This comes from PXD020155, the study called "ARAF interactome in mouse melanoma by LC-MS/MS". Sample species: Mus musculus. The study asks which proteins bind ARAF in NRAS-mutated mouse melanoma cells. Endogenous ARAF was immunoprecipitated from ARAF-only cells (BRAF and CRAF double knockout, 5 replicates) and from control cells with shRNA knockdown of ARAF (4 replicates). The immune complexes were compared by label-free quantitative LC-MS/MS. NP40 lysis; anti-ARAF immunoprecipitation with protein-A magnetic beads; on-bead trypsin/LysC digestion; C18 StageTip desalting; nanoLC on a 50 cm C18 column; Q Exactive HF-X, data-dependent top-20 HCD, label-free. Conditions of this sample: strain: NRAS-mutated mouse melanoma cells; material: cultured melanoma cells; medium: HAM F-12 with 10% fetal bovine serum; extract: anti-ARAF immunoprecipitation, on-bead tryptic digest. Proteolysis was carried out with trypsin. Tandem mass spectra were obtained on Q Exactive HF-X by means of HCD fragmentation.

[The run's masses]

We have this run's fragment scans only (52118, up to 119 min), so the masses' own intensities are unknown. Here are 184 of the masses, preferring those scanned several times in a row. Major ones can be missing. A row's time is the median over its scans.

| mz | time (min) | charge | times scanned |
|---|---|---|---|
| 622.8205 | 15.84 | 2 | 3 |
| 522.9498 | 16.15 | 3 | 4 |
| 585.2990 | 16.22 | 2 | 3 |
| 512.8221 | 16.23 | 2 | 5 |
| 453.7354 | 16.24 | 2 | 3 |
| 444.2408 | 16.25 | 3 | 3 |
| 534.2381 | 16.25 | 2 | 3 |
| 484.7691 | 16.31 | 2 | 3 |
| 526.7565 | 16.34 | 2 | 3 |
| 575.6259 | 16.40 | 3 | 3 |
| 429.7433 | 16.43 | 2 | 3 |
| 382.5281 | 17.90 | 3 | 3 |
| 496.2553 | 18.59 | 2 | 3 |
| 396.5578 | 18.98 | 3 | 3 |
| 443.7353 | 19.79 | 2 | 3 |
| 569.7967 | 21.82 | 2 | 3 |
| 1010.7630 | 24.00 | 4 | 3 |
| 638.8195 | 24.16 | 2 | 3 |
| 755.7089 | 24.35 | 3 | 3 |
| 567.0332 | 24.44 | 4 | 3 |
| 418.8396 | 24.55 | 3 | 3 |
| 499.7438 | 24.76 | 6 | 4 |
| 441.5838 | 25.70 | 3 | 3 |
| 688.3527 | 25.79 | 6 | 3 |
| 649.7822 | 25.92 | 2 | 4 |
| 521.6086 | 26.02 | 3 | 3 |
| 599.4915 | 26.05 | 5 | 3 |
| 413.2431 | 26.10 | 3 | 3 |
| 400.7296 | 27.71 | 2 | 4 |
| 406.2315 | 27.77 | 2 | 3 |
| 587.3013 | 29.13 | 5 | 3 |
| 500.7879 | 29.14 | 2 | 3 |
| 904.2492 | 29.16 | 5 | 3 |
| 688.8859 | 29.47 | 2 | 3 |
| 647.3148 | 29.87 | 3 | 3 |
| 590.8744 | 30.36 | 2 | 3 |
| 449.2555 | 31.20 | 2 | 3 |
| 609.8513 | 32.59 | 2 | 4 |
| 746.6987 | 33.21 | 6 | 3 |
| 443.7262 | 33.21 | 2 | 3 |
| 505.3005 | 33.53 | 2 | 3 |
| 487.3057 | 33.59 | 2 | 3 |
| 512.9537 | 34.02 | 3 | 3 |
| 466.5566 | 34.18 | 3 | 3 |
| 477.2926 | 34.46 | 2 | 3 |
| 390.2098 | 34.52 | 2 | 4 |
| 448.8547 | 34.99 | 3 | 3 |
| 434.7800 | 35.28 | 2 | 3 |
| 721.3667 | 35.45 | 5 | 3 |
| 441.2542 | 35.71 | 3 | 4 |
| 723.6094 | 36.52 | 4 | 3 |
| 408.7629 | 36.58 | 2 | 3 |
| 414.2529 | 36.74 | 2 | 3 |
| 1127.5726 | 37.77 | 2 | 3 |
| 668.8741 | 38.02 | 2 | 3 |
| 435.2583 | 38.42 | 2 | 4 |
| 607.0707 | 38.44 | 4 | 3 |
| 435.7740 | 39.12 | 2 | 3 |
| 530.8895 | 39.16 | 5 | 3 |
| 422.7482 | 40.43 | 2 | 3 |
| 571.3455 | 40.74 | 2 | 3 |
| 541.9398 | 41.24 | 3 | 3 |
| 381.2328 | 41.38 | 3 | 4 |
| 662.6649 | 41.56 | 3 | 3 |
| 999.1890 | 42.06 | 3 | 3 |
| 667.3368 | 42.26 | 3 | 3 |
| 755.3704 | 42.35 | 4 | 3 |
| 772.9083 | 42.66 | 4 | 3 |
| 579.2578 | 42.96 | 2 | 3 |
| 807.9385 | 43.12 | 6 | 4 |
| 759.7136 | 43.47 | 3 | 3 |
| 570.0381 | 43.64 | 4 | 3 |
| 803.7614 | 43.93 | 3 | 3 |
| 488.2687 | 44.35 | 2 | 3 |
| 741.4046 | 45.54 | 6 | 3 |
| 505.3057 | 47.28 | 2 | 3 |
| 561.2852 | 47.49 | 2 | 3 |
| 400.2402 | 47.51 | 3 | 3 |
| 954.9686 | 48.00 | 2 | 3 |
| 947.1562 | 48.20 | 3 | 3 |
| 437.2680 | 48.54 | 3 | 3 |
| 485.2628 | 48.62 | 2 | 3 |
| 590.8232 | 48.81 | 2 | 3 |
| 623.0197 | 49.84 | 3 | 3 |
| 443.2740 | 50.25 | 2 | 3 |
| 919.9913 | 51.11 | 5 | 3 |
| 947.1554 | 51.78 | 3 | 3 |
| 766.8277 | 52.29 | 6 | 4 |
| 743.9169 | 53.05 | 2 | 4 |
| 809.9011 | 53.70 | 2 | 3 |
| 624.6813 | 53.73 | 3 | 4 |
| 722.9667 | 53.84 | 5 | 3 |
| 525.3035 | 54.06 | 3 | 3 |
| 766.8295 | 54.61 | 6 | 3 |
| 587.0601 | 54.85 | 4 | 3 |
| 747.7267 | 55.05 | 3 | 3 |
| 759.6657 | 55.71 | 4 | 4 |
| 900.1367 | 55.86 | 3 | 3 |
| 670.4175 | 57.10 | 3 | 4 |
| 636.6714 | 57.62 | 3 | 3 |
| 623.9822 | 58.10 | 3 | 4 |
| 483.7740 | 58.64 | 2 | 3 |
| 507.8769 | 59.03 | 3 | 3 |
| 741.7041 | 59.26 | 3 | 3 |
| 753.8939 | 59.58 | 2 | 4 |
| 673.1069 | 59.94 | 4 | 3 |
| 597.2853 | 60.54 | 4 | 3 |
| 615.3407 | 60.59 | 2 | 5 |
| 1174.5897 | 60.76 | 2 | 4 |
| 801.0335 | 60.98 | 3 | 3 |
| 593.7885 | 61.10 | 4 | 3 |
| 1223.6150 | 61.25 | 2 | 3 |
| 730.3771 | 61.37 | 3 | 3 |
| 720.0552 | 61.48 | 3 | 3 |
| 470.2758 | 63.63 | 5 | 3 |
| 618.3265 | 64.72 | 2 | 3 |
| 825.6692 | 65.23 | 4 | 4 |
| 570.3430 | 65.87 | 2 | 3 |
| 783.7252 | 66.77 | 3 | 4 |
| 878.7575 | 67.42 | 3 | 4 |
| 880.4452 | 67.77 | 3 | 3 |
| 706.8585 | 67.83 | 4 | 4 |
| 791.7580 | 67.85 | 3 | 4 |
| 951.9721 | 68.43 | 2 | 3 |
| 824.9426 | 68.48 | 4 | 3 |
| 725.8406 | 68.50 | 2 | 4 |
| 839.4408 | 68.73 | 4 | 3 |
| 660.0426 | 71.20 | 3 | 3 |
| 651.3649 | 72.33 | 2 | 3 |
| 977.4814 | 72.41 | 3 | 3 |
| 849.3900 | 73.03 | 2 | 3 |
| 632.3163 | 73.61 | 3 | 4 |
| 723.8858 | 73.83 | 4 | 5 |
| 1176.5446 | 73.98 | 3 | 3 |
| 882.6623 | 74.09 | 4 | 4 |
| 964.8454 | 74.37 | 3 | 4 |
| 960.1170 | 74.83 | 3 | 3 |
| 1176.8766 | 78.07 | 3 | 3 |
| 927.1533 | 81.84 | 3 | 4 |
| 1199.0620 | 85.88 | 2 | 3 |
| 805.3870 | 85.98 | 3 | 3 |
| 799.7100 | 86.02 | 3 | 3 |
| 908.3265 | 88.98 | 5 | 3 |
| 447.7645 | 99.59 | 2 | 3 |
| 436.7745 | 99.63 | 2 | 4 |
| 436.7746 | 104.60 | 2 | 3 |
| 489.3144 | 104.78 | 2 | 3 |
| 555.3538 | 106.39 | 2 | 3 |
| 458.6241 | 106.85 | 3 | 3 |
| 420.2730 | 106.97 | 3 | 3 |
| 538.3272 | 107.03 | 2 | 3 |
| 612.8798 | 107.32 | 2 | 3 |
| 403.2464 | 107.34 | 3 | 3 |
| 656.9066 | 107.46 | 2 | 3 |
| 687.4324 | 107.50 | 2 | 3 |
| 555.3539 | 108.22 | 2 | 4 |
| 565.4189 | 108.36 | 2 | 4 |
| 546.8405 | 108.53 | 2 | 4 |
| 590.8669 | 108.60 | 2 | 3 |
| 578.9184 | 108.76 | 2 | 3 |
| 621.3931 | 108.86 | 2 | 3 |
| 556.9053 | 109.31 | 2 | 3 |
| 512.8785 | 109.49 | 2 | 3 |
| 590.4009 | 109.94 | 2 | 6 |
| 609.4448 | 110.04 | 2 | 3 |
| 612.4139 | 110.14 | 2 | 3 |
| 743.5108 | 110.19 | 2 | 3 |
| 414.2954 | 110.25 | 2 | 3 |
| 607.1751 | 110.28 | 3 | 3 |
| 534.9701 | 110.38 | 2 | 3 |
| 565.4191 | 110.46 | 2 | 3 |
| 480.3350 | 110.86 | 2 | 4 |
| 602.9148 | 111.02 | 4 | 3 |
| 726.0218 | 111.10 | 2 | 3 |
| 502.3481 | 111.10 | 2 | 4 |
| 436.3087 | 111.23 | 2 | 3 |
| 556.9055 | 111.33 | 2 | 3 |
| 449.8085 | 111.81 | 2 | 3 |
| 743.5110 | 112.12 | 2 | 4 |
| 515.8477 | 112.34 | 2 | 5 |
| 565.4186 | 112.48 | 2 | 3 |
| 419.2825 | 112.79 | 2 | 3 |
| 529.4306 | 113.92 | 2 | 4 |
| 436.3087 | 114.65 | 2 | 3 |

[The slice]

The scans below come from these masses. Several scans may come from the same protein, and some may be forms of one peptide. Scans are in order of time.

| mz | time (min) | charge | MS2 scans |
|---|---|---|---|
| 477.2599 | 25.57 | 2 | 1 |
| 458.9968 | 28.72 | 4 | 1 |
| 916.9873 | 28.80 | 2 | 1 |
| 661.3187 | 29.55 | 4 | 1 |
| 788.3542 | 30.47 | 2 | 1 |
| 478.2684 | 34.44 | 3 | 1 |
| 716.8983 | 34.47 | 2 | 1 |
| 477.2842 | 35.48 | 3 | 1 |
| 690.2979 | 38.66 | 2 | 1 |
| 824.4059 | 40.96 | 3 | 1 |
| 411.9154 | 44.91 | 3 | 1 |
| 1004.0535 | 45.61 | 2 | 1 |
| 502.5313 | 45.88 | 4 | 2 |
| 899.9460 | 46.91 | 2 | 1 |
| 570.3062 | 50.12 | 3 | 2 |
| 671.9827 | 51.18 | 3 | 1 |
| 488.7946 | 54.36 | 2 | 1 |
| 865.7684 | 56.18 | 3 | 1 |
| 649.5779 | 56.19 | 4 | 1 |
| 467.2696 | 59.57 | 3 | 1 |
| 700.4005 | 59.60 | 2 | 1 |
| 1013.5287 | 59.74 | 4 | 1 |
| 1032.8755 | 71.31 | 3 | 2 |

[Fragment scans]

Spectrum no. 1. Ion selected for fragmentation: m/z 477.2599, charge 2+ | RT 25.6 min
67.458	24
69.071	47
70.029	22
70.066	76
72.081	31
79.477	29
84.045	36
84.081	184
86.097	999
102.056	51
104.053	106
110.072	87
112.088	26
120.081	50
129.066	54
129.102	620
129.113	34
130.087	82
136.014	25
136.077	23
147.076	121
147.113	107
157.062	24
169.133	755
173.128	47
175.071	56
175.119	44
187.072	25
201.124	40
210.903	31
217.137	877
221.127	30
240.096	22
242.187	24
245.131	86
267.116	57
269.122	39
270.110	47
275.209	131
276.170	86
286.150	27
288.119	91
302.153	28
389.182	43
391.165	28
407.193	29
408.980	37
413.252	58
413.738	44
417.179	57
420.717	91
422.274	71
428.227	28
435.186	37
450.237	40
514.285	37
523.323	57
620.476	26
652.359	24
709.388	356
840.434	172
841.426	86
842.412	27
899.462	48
Matches: {"IMGETFKK": 0.99}
From: HECT domain E3 ubiquitin protein ligase 4 (Hectd4, E9Q2E4)
Ion assignments: 86.097 [immonium L/I] | 217.137 [a2] | 129.102 [y1-H2O] | 709.388 [y6] | 84.081 [immonium K-NH3] | 840.434 [y7] | 275.209 [y2] | 147.113 [y1] | 104.053 [immonium M] | 288.119 [internal-GET] | 420.717 [y7++] | 276.170 [internal-FK] | 245.131 [b2] | 130.087 [y1-NH3] | 422.274 [y3] | 523.323 [y4] | 102.056 [immonium E] | 120.081 [immonium F] | 270.110 [internal-GET-H2O] | 435.186 [internal-GETF] | 84.045 [immonium E-H2O] | 302.153 [b3] | 187.072 [internal-GE] | 652.359 [y5]

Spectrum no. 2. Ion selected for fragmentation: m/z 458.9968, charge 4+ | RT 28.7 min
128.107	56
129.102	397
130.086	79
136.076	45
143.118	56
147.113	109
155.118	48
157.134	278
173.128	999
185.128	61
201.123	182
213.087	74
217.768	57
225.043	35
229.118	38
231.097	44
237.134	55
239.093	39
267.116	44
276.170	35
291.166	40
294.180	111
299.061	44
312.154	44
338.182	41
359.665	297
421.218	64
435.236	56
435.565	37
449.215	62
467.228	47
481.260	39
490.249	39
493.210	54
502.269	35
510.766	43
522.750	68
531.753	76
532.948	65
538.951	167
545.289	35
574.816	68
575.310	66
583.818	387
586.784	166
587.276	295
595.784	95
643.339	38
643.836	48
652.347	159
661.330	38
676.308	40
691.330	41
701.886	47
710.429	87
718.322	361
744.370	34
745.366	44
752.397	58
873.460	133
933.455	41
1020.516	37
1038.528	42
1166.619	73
Matches: {"TVETVHPVRDNYKFK": 0.99}
From: HECT domain E3 ubiquitin protein ligase 4 (Hectd4, E9Q2E4)
Ion assignments: 173.128 [a2] | 129.102 [y1-H2O] | 583.818 [y9++] | 201.123 [b2] | 652.347 [y10++] | 294.180 [y2] | 147.113 [y1] | 130.086 [y1-NH3] | 1166.619 [y9] | 574.816 [y9-H2O++] | 575.310 [y9-NH3++] | 752.397 [y12++] | 435.236 [y10+++] | 643.836 [y10-NH3++] | 701.886 [y11++] | 136.076 [immonium Y] | 312.154 [b3-H2O] | 745.366 [internal-PVRDNY] | 338.182 [internal-TVH] | 643.339 [y10-H2O++] | 276.170 [y2-H2O]

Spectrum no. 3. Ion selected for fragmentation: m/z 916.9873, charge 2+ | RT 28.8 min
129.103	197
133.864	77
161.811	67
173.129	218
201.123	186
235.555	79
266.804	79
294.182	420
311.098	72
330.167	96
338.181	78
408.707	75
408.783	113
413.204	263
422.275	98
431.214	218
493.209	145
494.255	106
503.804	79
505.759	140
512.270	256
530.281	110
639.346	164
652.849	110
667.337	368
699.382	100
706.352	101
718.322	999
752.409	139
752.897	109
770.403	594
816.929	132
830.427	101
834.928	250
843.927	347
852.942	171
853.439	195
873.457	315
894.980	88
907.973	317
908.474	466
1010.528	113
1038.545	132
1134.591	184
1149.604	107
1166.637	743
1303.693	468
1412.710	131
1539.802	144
The same neutral mass as scan 2, at another charge and at about the same time. Shared peaks include that scan's b2, y2, y9 and y12++.
Matches: {"TVETVHPVRDNYKFK": 0.99}
From: HECT domain E3 ubiquitin protein ligase 4 (Hectd4, E9Q2E4)
Ion assignments: 1166.637 [y9] | 770.403 [b13++] | 1303.693 [y10] | 908.474 [parent-NH3++] | 294.182 [y2] | 667.337 [b6] | 843.927 [b14++] | 907.973 [parent-H2O++] | 413.204 [b4-H2O] | 512.270 [b5-H2O] | 834.928 [b14-H2O++] | 173.129 [a2] | 431.214 [b4] | 129.103 [y1-H2O] | 201.123 [b2] | 1134.591 [b10] | 639.346 [a6] | 1539.802 [b13] | 752.409 [y12++] | 816.929 [y13++] | 530.281 [b5] | 1149.604 [y9-NH3] | 706.352 [b12++] | 699.382 [y5] | 422.275 [y3] | 330.167 [b3] | 338.181 [internal-TVH]

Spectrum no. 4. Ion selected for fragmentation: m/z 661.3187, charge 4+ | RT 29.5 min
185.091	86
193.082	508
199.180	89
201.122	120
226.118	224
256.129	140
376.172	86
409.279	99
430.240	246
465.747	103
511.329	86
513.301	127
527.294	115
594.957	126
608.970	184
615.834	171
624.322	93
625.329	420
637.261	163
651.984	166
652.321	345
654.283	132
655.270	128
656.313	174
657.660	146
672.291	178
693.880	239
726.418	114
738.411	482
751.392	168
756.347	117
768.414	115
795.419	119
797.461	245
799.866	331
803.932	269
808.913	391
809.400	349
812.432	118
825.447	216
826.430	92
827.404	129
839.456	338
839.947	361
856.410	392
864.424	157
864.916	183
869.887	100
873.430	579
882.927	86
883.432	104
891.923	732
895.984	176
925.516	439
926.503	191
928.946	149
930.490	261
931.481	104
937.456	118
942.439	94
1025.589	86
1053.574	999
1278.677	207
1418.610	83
Matches: {"EGKDQNPQEDDGVFIERGNRPNK": 0.90}
From: E3 ubiquitin-protein ligase TRIM56 (Trim56, Q80VI1)
Ion assignments: 873.430 [y15++] | 808.913 [y14++] | 693.880 [y12++] | 864.916 [y15-NH3++] | 672.291 [b6] | 615.834 [y10++] | 751.392 [y13++] | 864.424 [y15-H2O++] | 928.946 [y16-NH3++] | 657.660 [y17+++] | 654.283 [b6-H2O] | 655.270 [b6-NH3] | 937.456 [y16++] | 376.172 [b7-H2O++]
Probably co-isolated: ILQRSQAQQPQKEAALSS, charge 3, m/z 661.69; its peaks: 193.082 [y2] | 511.329 [b4] | 726.418 [b6] | 797.461 [b7] | 925.516 [b8] | 930.490 [y9] | 1053.574 [b9] | 1278.677 [b11]

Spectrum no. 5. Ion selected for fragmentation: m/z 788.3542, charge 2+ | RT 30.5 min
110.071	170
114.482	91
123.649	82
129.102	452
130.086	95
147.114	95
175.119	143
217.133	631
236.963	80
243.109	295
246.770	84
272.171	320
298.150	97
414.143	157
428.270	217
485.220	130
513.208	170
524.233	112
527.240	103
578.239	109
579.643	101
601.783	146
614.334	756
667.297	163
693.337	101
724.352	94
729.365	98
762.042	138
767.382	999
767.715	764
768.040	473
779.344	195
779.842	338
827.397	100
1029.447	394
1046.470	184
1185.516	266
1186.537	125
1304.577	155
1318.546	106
Matches: {"AGNMGVGMEDGERPR": 0.99}
From: Protein PRRC2A (Prrc2a, Q7TSC1)
Ion assignments: 614.334 [y5] | 1029.447 [y9-NH3] | 779.842 [parent-NH3++] | 272.171 [y2] | 243.109 [b3] | 428.270 [y3] | 779.344 [parent-H2O++] | 1046.470 [y9] | 513.208 [b6-NH3] | 667.297 [y12++] | 414.143 [b5-NH3] | 601.783 [y11++] | 175.119 [y1] | 729.365 [y6]

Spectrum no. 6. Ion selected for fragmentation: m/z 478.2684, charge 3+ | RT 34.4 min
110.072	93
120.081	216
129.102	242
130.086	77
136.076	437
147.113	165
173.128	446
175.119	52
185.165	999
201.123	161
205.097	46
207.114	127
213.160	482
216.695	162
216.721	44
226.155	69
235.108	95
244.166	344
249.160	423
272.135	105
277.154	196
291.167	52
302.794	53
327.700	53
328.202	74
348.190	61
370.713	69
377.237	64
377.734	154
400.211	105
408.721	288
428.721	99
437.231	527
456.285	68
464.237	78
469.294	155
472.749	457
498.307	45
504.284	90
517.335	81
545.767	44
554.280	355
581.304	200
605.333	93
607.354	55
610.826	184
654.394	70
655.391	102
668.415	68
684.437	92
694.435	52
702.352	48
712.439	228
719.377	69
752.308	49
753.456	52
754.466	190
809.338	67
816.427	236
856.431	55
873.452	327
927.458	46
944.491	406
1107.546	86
Matches: {"LVIYAGPNTNSRK": 0.99}
From: HECT domain E3 ubiquitin protein ligase 4 (Hectd4, E9Q2E4)
Ion assignments: 185.165 [a2] | 437.231 [y8++] | 213.160 [b2] | 472.749 [y9++] | 136.076 [immonium Y] | 249.160 [internal-IY-CO] | 944.491 [y9] | 554.280 [y10++] | 873.452 [y8] | 408.721 [y7++] | 129.102 [y1-H2O] | 816.427 [y7] | 277.154 [internal-IY] | 610.826 [y11++] | 147.113 [y1] | 207.114 [internal-YA-CO] | 400.211 [y7-NH3++] | 428.721 [y8-NH3++] | 235.108 [internal-YA] | 605.333 [y5] | 504.284 [y4] | 1107.546 [y10] | 464.237 [y9-NH3++] | 130.086 [y1-NH3] | 719.377 [y6] | 348.190 [internal-IYA] | 856.431 [y8-NH3] | 702.352 [y6-NH3] | 927.458 [y9-NH3] | 545.767 [y10-NH3++]
Probably co-isolated: TVVHLLSGK, charge 2, m/z 477.29; its peaks: 201.123 [b2] | 291.167 [y3] | 517.335 [y5] | 654.394 [y6] | 753.456 [y7]

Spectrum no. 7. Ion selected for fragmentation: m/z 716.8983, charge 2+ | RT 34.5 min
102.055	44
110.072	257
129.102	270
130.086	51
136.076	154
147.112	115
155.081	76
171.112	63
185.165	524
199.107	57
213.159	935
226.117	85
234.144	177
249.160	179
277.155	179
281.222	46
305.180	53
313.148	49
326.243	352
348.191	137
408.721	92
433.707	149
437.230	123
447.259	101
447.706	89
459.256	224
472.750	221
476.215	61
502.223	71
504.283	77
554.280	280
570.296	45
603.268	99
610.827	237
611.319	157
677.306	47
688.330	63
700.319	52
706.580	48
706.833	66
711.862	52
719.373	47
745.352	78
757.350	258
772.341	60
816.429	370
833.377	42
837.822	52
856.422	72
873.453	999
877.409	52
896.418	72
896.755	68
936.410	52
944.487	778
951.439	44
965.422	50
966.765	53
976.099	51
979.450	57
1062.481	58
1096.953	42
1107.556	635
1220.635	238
Same neutral mass as scan 6, in a different charge state and at about the same time. Shared peaks include that scan's y7++, y8, y8++, y9, y9++, y10, y10++ and y11++.
Matches: {"LVIYAGPNTNSRK": 0.99}
From: HECT domain E3 ubiquitin protein ligase 4 (Hectd4, E9Q2E4)
Ion assignments: 873.453 [y8] | 213.159 [b2] | 944.487 [y9] | 1107.556 [y10] | 185.165 [a2] | 816.429 [y7] | 326.243 [b3] | 554.280 [y10++] | 129.102 [y1-H2O] | 1220.635 [y11] | 610.827 [y11++] | 472.750 [y9++] | 277.155 [internal-IY] | 249.160 [internal-IY-CO] | 136.076 [immonium Y] | 348.191 [internal-IYA] | 437.230 [y8++] | 147.112 [y1] | 447.259 [internal-VIYA] | 408.721 [y7++] | 226.117 [internal-AGP] | 504.283 [y4] | 155.081 [internal-GP] | 856.422 [y8-NH3] | 130.086 [y1-NH3] | 313.148 [internal-PNT] | 719.373 [y6]

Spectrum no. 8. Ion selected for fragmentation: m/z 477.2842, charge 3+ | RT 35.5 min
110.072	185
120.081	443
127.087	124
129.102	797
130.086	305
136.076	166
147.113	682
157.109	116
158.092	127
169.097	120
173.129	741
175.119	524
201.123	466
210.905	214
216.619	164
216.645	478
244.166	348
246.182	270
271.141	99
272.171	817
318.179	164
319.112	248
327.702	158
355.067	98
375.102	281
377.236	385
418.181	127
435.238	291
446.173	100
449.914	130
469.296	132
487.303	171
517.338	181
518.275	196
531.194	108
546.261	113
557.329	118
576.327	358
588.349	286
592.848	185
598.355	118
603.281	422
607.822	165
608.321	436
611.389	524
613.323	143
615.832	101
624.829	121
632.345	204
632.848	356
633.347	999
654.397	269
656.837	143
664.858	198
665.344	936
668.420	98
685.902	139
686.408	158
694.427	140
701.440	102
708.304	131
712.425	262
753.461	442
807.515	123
Matches: {"RRPYGVITGLAAR": 0.90}
From: UAP56-interacting factor (Fyttd1, Q91Z49)
Ion assignments: 175.119 [y1] | 588.349 [y6] | 592.848 [b11++] | 487.303 [y5] | 136.076 [immonium Y] | 613.323 [b5-NH3] | 158.092 [y1-NH3] | 557.329 [b10++] | 157.109 [b2++] | 701.440 [y7]

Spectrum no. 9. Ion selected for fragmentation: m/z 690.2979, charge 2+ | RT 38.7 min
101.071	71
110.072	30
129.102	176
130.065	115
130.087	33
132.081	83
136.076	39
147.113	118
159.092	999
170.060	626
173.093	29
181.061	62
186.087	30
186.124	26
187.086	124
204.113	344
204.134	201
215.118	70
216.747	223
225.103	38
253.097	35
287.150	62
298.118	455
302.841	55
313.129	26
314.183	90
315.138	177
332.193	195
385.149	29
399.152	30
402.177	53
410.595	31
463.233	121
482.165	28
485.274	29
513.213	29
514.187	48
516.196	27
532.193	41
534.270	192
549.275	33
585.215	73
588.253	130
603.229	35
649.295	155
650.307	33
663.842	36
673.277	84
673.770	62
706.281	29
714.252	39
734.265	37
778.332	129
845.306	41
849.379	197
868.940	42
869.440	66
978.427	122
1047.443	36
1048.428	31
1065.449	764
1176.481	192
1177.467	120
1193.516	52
Matches: {"WQSEAEDAMQGK": 0.99}
From: HECT domain E3 ubiquitin protein ligase 4 (Hectd4, E9Q2E4)
Ion assignments: 159.092 [immonium W] | 1065.449 [y10] | 298.118 [b2-NH3] | 204.134 [y2] | 849.379 [y8] | 332.193 [y3] | 534.270 [y5] | 129.102 [y1-H2O] | 649.295 [y6] | 588.253 [y11-H2O++] | 778.332 [y7] | 978.427 [y9] | 463.233 [y4] | 147.113 [y1] | 314.183 [y3-H2O] | 101.071 [immonium Q] | 287.150 [a2] | 402.177 [b3] | 1193.516 [y11] | 514.187 [b4-NH3] | 1047.443 [y10-H2O] | 130.087 [y1-NH3] | 1048.428 [y10-NH3] | 186.087 [internal-QG] | 513.213 [b4-H2O] | 385.149 [b3-NH3] | 186.124 [y2-H2O]

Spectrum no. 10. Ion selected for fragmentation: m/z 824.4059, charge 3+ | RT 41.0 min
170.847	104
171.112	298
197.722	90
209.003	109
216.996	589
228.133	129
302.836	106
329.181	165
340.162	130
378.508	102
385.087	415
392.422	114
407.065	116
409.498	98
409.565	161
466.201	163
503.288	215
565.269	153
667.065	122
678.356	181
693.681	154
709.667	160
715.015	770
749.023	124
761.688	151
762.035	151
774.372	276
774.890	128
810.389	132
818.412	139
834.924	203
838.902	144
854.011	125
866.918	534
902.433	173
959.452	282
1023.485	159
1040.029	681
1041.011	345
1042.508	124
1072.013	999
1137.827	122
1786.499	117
Matches: {"AVGTPGANAGGAGPGISAM[+15.9949]SRGDLSQR": 0.90}
From: Protein PRRC2A (Prrc2a, Q7TSC1)
Ion assignments: 1072.013 [y23++] | 866.918 [y18++] | 171.112 [b2] | 959.452 [y20++] | 774.372 [y15++] | 503.288 [y4] | 902.433 [y19++] | 329.181 [b4] | 1023.485 [y22++] | 228.133 [b3]

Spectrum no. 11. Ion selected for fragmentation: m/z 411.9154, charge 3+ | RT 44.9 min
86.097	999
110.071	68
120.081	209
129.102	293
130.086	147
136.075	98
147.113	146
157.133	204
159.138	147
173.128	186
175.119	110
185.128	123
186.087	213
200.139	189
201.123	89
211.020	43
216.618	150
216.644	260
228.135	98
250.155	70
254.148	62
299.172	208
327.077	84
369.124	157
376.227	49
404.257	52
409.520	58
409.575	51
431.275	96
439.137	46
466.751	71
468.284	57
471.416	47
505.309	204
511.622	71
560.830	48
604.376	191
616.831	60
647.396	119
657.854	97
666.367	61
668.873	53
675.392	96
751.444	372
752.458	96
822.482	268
Matches: {"IANLAFVTKTR": 0.99}
From: Putative helicase MOV-10 (Mov10, P23249)
Ion assignments: 86.097 [immonium L/I] | 751.444 [y6] | 822.482 [y7] | 186.087 [internal-AN] | 120.081 [immonium F] | 299.172 [b3] | 157.133 [a2] | 505.309 [y4] | 604.376 [y5] | 200.139 [internal-NL-CO] | 173.128 [internal-VT-CO] | 185.128 [b2] | 175.119 [y1] | 228.135 [internal-NL] | 201.123 [internal-VT] | 468.284 [y8++] | 404.257 [y3] | 376.227 [y6++] | 560.830 [y10++]

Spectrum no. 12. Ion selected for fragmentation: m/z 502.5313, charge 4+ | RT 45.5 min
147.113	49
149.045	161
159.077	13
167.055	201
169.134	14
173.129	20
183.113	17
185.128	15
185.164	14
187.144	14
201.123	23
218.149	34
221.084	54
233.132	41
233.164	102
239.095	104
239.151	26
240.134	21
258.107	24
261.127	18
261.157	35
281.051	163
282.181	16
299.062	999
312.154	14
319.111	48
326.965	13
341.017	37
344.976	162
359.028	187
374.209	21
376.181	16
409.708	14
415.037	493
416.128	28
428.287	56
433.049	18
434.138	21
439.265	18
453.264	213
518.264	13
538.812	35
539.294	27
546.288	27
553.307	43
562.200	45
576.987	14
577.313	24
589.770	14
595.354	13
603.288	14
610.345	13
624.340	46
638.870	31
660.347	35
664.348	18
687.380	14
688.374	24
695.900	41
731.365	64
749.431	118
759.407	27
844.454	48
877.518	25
Matches: {"FLQEVNSLAQKPSHPLAK": 0.99}
From: HECT domain E3 ubiquitin protein ligase 4 (Hectd4, E9Q2E4)
Ion assignments: 749.431 [y7] | 233.164 [a2] | 731.365 [b6] | 428.287 [y4] | 147.113 [y1] | 695.900 [y13++] | 538.812 [y10++] | 261.157 [b2] | 218.149 [y2] | 638.870 [y12++] | 877.518 [y8] | 201.123 [y2-NH3] | 439.265 [y8++] | 687.380 [y13-NH3++] | 518.264 [b4] | 595.354 [y11++]

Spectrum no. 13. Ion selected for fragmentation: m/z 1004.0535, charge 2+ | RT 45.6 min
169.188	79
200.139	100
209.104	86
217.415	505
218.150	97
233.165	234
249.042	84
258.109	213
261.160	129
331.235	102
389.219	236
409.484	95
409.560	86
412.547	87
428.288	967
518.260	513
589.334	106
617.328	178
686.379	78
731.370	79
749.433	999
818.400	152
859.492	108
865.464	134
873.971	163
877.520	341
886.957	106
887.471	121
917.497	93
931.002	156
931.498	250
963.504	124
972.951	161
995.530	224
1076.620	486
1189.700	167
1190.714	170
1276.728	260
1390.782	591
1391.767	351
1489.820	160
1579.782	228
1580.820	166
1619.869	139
Same neutral mass as scan 12, in a different charge state and at about the same time. Shared peaks include scan 12's b2, b4, b6, y2, y4, y7 and y8.
Matches: {"FLQEVNSLAQKPSHPLAK": 0.99}
From: HECT domain E3 ubiquitin protein ligase 4 (Hectd4, E9Q2E4)
Ion assignments: 749.433 [y7] | 428.288 [y4] | 1390.782 [y13] | 518.260 [b4] | 1076.620 [y10] | 877.520 [y8] | 1276.728 [y12] | 931.498 [b8] | 389.219 [b3] | 233.165 [a2] | 995.530 [parent-NH3++] | 258.109 [internal-QE] | 617.328 [b5] | 1189.700 [y11] | 873.971 [y16++] | 1489.820 [y14] | 931.002 [b17++] | 818.400 [b7] | 865.464 [y16-NH3++] | 261.160 [b2] | 886.957 [b16-NH3++] | 589.334 [a5] | 331.235 [y3] | 200.139 [y2-H2O] | 218.150 [y2] | 731.370 [b6]

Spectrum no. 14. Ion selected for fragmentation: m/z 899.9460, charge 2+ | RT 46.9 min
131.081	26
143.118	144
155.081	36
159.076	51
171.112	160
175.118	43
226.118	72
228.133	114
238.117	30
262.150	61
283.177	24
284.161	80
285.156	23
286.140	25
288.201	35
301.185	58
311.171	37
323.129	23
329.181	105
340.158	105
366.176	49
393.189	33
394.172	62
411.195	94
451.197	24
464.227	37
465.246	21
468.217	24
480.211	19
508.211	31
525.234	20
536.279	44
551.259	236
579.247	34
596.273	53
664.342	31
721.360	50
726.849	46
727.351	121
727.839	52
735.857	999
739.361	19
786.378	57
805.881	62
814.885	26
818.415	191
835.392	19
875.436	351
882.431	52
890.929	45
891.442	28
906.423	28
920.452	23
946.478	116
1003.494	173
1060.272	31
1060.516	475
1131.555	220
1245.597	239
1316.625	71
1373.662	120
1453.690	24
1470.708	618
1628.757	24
Relative to scan 10, this peptide measures about 672.32 Da lighter. The peaks in common include scan 10's b2, b3 and b4. Shifted by that mass, divided by the ion's charge: scan 10's y23++ to 735.857 (y17++ here).
Matches: {"AVGTPGANAGGAGPGISAMSR": 0.99}
From: Protein PRRC2A (Prrc2a, Q7TSC1)
Ion assignments: 735.857 [y17++] | 1470.708 [y17] | 1060.516 [y12] | 875.436 [y9] | 1245.597 [y14] | 551.259 [y5] | 1131.555 [y13] | 818.415 [y8] | 1003.494 [y11] | 171.112 [b2] | 143.118 [a2] | 1373.662 [y16] | 946.478 [y10] | 228.133 [b3] | 329.181 [b4] | 340.158 [internal-PGAN] | 411.195 [internal-PGANA] | 226.118 [internal-PGA] | 1316.625 [y15] | 805.881 [y19-H2O++] | 262.150 [y2] | 301.185 [a4] | 786.378 [y18++] | 159.076 [internal-GT] | 721.360 [y7] | 726.849 [y17-H2O++] | 536.279 [b7-H2O] | 175.118 [y1] | 464.227 [y4] | 311.171 [b4-H2O] | 155.081 [internal-PG] | 393.189 [y3] | 664.342 [y6] | 131.081 [internal-GT-CO] | 814.885 [y19++] | 468.217 [internal-PGANAG] | 1453.690 [y17-NH3] | 465.246 [b6-H2O]

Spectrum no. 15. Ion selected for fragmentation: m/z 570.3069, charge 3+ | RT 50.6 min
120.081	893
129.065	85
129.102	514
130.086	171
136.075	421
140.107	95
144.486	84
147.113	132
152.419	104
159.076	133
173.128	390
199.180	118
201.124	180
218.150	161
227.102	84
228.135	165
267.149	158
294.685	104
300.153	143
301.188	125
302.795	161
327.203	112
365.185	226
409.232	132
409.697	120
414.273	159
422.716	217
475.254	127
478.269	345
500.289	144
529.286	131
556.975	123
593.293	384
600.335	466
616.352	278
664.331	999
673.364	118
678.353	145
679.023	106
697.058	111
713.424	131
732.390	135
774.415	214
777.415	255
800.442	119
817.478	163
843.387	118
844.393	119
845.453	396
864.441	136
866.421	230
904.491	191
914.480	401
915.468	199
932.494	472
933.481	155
Matches: {"FQRAITGASLADIM[+15.9949]AK": 0.99}
From: Large ribosomal subunit protein eL24 (Rpl24, Q8BP67)
Ion assignments: 664.331 [y6] | 120.081 [immonium F] | 129.102 [y1-H2O] | 932.494 [b9] | 600.335 [y6-CH4SO] | 914.480 [b9-H2O] | 845.453 [b8] | 593.293 [y5] | 478.269 [y4] | 616.352 [b5] | 777.415 [y7] | 365.185 [y3] | 774.415 [b7] | 915.468 [b9-NH3] | 904.491 [a9] | 201.124 [y2-NH3] | 130.086 [y1-NH3] | 218.150 [y2] | 414.273 [y4-CH4SO] | 300.153 [internal-LAD] | 864.441 [y8] | 159.076 [internal-TG] | 147.113 [y1] | 301.188 [y3-CH4SO] | 129.065 [internal-GA]

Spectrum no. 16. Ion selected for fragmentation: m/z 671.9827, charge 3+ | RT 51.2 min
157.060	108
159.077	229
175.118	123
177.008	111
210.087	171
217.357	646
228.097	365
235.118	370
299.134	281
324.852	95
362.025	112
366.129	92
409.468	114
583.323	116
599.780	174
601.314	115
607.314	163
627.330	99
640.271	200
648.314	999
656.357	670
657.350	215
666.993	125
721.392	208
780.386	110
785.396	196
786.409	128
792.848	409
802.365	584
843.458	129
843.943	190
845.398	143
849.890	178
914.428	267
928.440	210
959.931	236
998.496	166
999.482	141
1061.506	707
Matches: {"ASSAISSDPHFEEPGPMVR": 0.99}
From: Protein PRRC2A (Prrc2a, Q7TSC1)
Ion assignments: 648.314 [y11++] | 1061.506 [y9] | 656.357 [y6] | 792.848 [y14++] | 235.118 [internal-PH] | 228.097 [b3-H2O] | 299.134 [b4-H2O] | 914.428 [y8] | 159.077 [b2] | 928.440 [y17++] | 640.271 [internal-PHFEE] | 785.396 [y7] | 599.780 [y10++] | 175.118 [y1]

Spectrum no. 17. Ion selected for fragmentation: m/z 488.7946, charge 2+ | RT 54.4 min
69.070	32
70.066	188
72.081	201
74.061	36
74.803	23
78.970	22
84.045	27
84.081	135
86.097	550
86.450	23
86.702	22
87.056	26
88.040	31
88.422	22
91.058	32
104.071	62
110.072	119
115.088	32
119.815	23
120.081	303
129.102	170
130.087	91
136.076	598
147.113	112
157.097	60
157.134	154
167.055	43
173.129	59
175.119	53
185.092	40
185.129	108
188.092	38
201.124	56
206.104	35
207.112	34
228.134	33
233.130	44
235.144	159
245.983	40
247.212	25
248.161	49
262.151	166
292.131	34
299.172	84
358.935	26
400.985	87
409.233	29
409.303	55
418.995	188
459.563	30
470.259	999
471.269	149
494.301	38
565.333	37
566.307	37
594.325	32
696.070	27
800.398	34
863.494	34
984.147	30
Relative to scan 11, this peptide measures about 257.15 Da lighter. The peaks in common include that scan's b2 and b3. Moved by the same mass: that scan's y3 to 147.113 (y1 here), y4 to 248.161 (y2 here), y6 to 494.301 (y4 here), y7 to 565.333 (y5 here).
Matches: {"IANLAFVTK": 0.99}
From: Putative helicase MOV-10 (Mov10, P23249)
Ion assignments: 86.097 [immonium L/I] | 120.081 [immonium F] | 72.081 [immonium V] | 129.102 [y1-H2O] | 157.134 [a2] | 84.081 [immonium K-NH3] | 147.113 [y1] | 185.129 [b2] | 130.087 [y1-NH3] | 299.172 [b3] | 248.161 [y2] | 494.301 [y4] | 565.333 [y5] | 74.061 [immonium T] | 863.494 [y8] | 87.056 [immonium N]

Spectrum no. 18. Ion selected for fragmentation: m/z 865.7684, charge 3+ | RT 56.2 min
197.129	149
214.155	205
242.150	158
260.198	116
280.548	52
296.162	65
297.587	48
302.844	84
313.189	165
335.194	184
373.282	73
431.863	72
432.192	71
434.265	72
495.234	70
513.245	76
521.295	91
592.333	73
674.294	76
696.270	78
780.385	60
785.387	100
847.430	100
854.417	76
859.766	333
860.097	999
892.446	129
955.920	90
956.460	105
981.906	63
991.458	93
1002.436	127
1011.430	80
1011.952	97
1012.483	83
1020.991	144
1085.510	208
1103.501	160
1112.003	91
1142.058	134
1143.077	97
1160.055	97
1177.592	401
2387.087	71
Matches: {"QLALEEQHEREGSGDEETLALLK": 0.90}
From: HECT domain E3 ubiquitin protein ligase 4 (Hectd4, E9Q2E4)
Ion assignments: 860.097 [parent-NH3+++] | 1177.592 [y21++] | 859.766 [parent-H2O+++] | 1085.510 [y19++] | 214.155 [a2] | 313.189 [b3] | 1103.501 [b20-NH3++] | 242.150 [b2] | 1020.991 [y18++] | 1142.058 [y20++] | 892.446 [y16++] | 260.198 [y2] | 956.460 [y17++] | 785.387 [y21+++] | 1160.055 [b21-NH3++] | 1112.003 [b20++] | 1012.483 [y18-NH3++] | 1011.430 [b18-NH3++] | 373.282 [y3] | 296.162 [b3-NH3]

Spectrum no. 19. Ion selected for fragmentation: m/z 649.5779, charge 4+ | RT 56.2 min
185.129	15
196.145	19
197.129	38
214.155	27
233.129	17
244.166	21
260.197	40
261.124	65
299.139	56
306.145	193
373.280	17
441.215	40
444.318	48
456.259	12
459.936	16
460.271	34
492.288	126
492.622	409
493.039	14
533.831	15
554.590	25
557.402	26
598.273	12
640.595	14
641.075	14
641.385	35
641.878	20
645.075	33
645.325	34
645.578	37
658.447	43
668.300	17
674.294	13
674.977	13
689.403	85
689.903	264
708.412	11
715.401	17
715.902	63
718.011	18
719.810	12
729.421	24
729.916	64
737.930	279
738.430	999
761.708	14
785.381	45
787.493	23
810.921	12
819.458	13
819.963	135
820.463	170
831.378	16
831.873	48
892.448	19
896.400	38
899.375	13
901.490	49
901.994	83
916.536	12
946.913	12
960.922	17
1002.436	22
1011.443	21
Same neutral mass as scan 18, in a different charge state and at about the same time. Shared peaks include that scan's y2, y3, y16++ and y21+++.
Matches: {"QLALEEQHEREGSGDEETLALLK": 0.90}
From: HECT domain E3 ubiquitin protein ligase 4 (Hectd4, E9Q2E4)
Ion assignments: 444.318 [y4] | 831.873 [b15-NH3++] | 785.381 [y21+++] | 658.447 [y6] | 260.197 [y2] | 896.400 [b16-NH3++] | 645.578 [parent-NH3++++ M+1] | 645.325 [parent-NH3++++] | 645.075 [parent-H2O++++] | 214.155 [a2] | 557.402 [y5] | 787.493 [y7] | 1011.443 [b18-NH3++] | 892.448 [y16++] | 960.922 [b17-NH3++] | 373.280 [y3] | 831.378 [b15-H2O++] | 761.708 [y20+++] | 916.536 [y8]

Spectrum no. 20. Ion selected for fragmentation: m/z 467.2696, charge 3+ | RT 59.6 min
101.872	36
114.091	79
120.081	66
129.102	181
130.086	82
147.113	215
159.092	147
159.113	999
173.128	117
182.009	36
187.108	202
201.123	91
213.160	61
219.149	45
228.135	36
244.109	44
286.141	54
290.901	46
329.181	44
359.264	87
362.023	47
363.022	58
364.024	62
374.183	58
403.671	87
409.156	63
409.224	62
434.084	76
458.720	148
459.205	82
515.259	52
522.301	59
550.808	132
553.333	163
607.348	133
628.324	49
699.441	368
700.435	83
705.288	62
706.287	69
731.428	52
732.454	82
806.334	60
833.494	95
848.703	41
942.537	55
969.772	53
Matches: {"SVLGTGWPKDLVK": 0.99}
From: HECT domain E3 ubiquitin protein ligase 4 (Hectd4, E9Q2E4)
Ion assignments: 159.113 [a2] | 699.441 [y6] | 147.113 [y1] | 187.108 [b2] | 129.102 [y1-H2O] | 553.333 [internal-PKDLV] | 159.092 [immonium W] | 607.348 [y11++] | 550.808 [y10++] | 359.264 [y3] | 130.086 [y1-NH3] | 213.160 [internal-VL] | 522.301 [y9++] | 942.537 [y8] | 329.181 [internal-LGTG] | 244.109 [internal-GW]

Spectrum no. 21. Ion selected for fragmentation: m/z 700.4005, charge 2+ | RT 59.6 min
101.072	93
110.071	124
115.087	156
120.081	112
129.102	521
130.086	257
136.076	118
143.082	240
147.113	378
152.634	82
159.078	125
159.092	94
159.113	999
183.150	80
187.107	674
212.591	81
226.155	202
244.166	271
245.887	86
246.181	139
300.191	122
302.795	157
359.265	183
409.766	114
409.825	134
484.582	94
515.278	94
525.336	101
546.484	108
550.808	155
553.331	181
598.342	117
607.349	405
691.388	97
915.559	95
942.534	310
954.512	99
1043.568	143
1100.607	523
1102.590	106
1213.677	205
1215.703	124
The same neutral mass as scan 20, in a different charge state and at about the same time. Shared peaks include scan 20's b2, y1, y3, y8, y10++ and y11++.
Matches: {"SVLGTGWPKDLVK": 0.99}
From: HECT domain E3 ubiquitin protein ligase 4 (Hectd4, E9Q2E4)
Ion assignments: 159.113 [a2] | 187.107 [b2] | 1100.607 [y10] | 129.102 [y1-H2O] | 607.349 [y11++] | 147.113 [y1] | 942.534 [y8] | 130.086 [y1-NH3] | 1213.677 [y11] | 226.155 [internal-PK] | 359.265 [y3] | 553.331 [internal-PKDLV] | 550.808 [y10++] | 246.181 [y2] | 159.078 [internal-GT] | 300.191 [b3] | 598.342 [y11-H2O++] | 691.388 [parent-H2O++] | 515.278 [b6] | 159.092 [immonium W]

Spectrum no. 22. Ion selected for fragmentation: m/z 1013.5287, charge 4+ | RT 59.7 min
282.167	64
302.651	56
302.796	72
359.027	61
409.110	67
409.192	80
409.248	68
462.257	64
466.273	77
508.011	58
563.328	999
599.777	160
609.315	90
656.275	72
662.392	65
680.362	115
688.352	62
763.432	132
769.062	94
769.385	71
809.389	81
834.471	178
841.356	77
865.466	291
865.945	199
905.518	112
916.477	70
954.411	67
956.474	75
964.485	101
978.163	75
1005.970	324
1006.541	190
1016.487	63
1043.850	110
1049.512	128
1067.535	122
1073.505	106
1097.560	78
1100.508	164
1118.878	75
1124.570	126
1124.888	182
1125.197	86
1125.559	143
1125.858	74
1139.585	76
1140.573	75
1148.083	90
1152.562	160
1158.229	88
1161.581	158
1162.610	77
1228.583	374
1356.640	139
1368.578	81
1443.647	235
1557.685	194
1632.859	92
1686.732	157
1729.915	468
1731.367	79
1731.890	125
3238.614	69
Matches: {"QERENAARGADGKPPSLTLAASTPGPEETLTAATVPPPPR": 0.90}
From: Protein PRRC2A (Prrc2a, Q7TSC1)
Ion assignments: 563.328 [y5] | 1729.915 [y17] | 865.466 [y17++] | 1006.541 [y10] | 834.471 [y8] | 1152.562 [b23-H2O++] | 599.777 [b11++] | 1161.581 [b23++] | 763.432 [y7] | 1049.512 [b31+++] | 1067.535 [b21++] | 905.518 [y9] | 1632.859 [y16] | 466.273 [y4] | 978.163 [b29+++] | 662.392 [y6] | 282.167 [y5++] | 688.352 [b20+++]

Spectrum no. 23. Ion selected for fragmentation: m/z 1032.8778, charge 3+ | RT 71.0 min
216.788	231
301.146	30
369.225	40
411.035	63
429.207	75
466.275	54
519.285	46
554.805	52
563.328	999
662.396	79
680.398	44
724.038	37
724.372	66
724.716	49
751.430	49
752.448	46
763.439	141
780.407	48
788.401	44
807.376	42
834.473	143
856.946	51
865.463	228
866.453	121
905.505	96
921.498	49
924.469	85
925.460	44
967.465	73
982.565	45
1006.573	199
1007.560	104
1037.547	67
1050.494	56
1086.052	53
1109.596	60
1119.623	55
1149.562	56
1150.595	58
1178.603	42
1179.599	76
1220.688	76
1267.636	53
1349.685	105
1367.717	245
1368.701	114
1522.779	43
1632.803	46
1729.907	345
Against scan 22, this peptide measures about 954.47 Da lighter. Recurring here: scan 22's y4, y5, y6, y7, y8, y9, y17 and y17++.
Matches: {"GADGKPPSLTLAASTPGPEETLTAATVPPPPR": 0.90}
From: Protein PRRC2A (Prrc2a, Q7TSC1)
Ion assignments: 563.328 [y5] | 1729.907 [y17] | 1367.717 [b15] | 865.463 [y17++] | 1006.573 [y10] | 834.473 [y8] | 763.439 [y7] | 1349.685 [b15-H2O] | 905.505 [y9] | 924.469 [b10] | 662.396 [y6] | 1220.688 [y12] | 429.207 [b5] | 1037.547 [b11] | 724.372 [b16-NH3++] | 466.275 [y4] | 1267.636 [b27++] | 554.805 [b12++] | 856.946 [y17-NH3++] | 519.285 [b11++] | 369.225 [y3]

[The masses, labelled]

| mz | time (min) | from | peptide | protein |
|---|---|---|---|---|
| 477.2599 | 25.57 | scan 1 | IMGETFKK | Hectd4 |
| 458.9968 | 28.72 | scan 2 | TVETVHPVRDNYKFK | Hectd4 |
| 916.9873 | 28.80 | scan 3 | TVETVHPVRDNYKFK | Hectd4 |
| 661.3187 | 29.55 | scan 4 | EGKDQNPQEDDGVFIERGNRPNK | Trim56 |
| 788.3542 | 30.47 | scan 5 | AGNMGVGMEDGERPR | Prrc2a |
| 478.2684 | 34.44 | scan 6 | LVIYAGPNTNSRK | Hectd4 |
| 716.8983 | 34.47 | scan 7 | LVIYAGPNTNSRK | Hectd4 |
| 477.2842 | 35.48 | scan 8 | RRPYGVITGLAAR | Fyttd1 |
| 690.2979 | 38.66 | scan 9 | WQSEAEDAMQGK | Hectd4 |
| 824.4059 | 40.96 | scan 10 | AVGTPGANAGGAGPGISAM[+15.9949]SRGDLSQR | Prrc2a |
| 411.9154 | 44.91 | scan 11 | IANLAFVTKTR | Mov10 |
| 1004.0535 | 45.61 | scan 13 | FLQEVNSLAQKPSHPLAK | Hectd4 |
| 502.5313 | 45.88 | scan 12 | FLQEVNSLAQKPSHPLAK | Hectd4 |
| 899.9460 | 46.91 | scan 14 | AVGTPGANAGGAGPGISAMSR | Prrc2a |
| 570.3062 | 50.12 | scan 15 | FQRAITGASLADIM[+15.9949]AK | Rpl24 |
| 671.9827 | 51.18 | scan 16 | ASSAISSDPHFEEPGPMVR | Prrc2a |
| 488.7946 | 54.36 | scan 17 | IANLAFVTK | Mov10 |
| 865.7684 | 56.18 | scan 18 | QLALEEQHEREGSGDEETLALLK | Hectd4 |
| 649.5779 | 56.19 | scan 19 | QLALEEQHEREGSGDEETLALLK | Hectd4 |
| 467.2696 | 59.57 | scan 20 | SVLGTGWPKDLVK | Hectd4 |
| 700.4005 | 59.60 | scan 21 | SVLGTGWPKDLVK | Hectd4 |
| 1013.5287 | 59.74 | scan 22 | QERENAARGADGKPPSLTLAASTPGPEETLTAATVPPPPR | Prrc2a |
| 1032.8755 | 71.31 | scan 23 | GADGKPPSLTLAASTPGPEETLTAATVPPPPR | Prrc2a |

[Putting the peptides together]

- Scans 1, 2, 3, 6, 7, 9, 12, 13, 18, 19, 20 and 21: 7 peptides of HECT domain E3 ubiquitin protein ligase 4 (Hectd4, E9Q2E4). These scans cover residues 109-131, 1069-1083, 1111-1123, 1138-1150, 1366-1373, 1391-1402 and 1450-1467 of its 4418 residues.
- Scans 5, 10, 14, 16, 22 and 23: 6 peptides of Protein PRRC2A (Prrc2a, Q7TSC1). These scans cover residues 1222-1236, 1257-1296, 1346-1372 and 1519-1537 of its 2158 residues.
- Scans 11 and 17: 2 peptides of Putative helicase MOV-10 (Mov10, P23249). These scans cover residues 63-73 of its 1004 residues.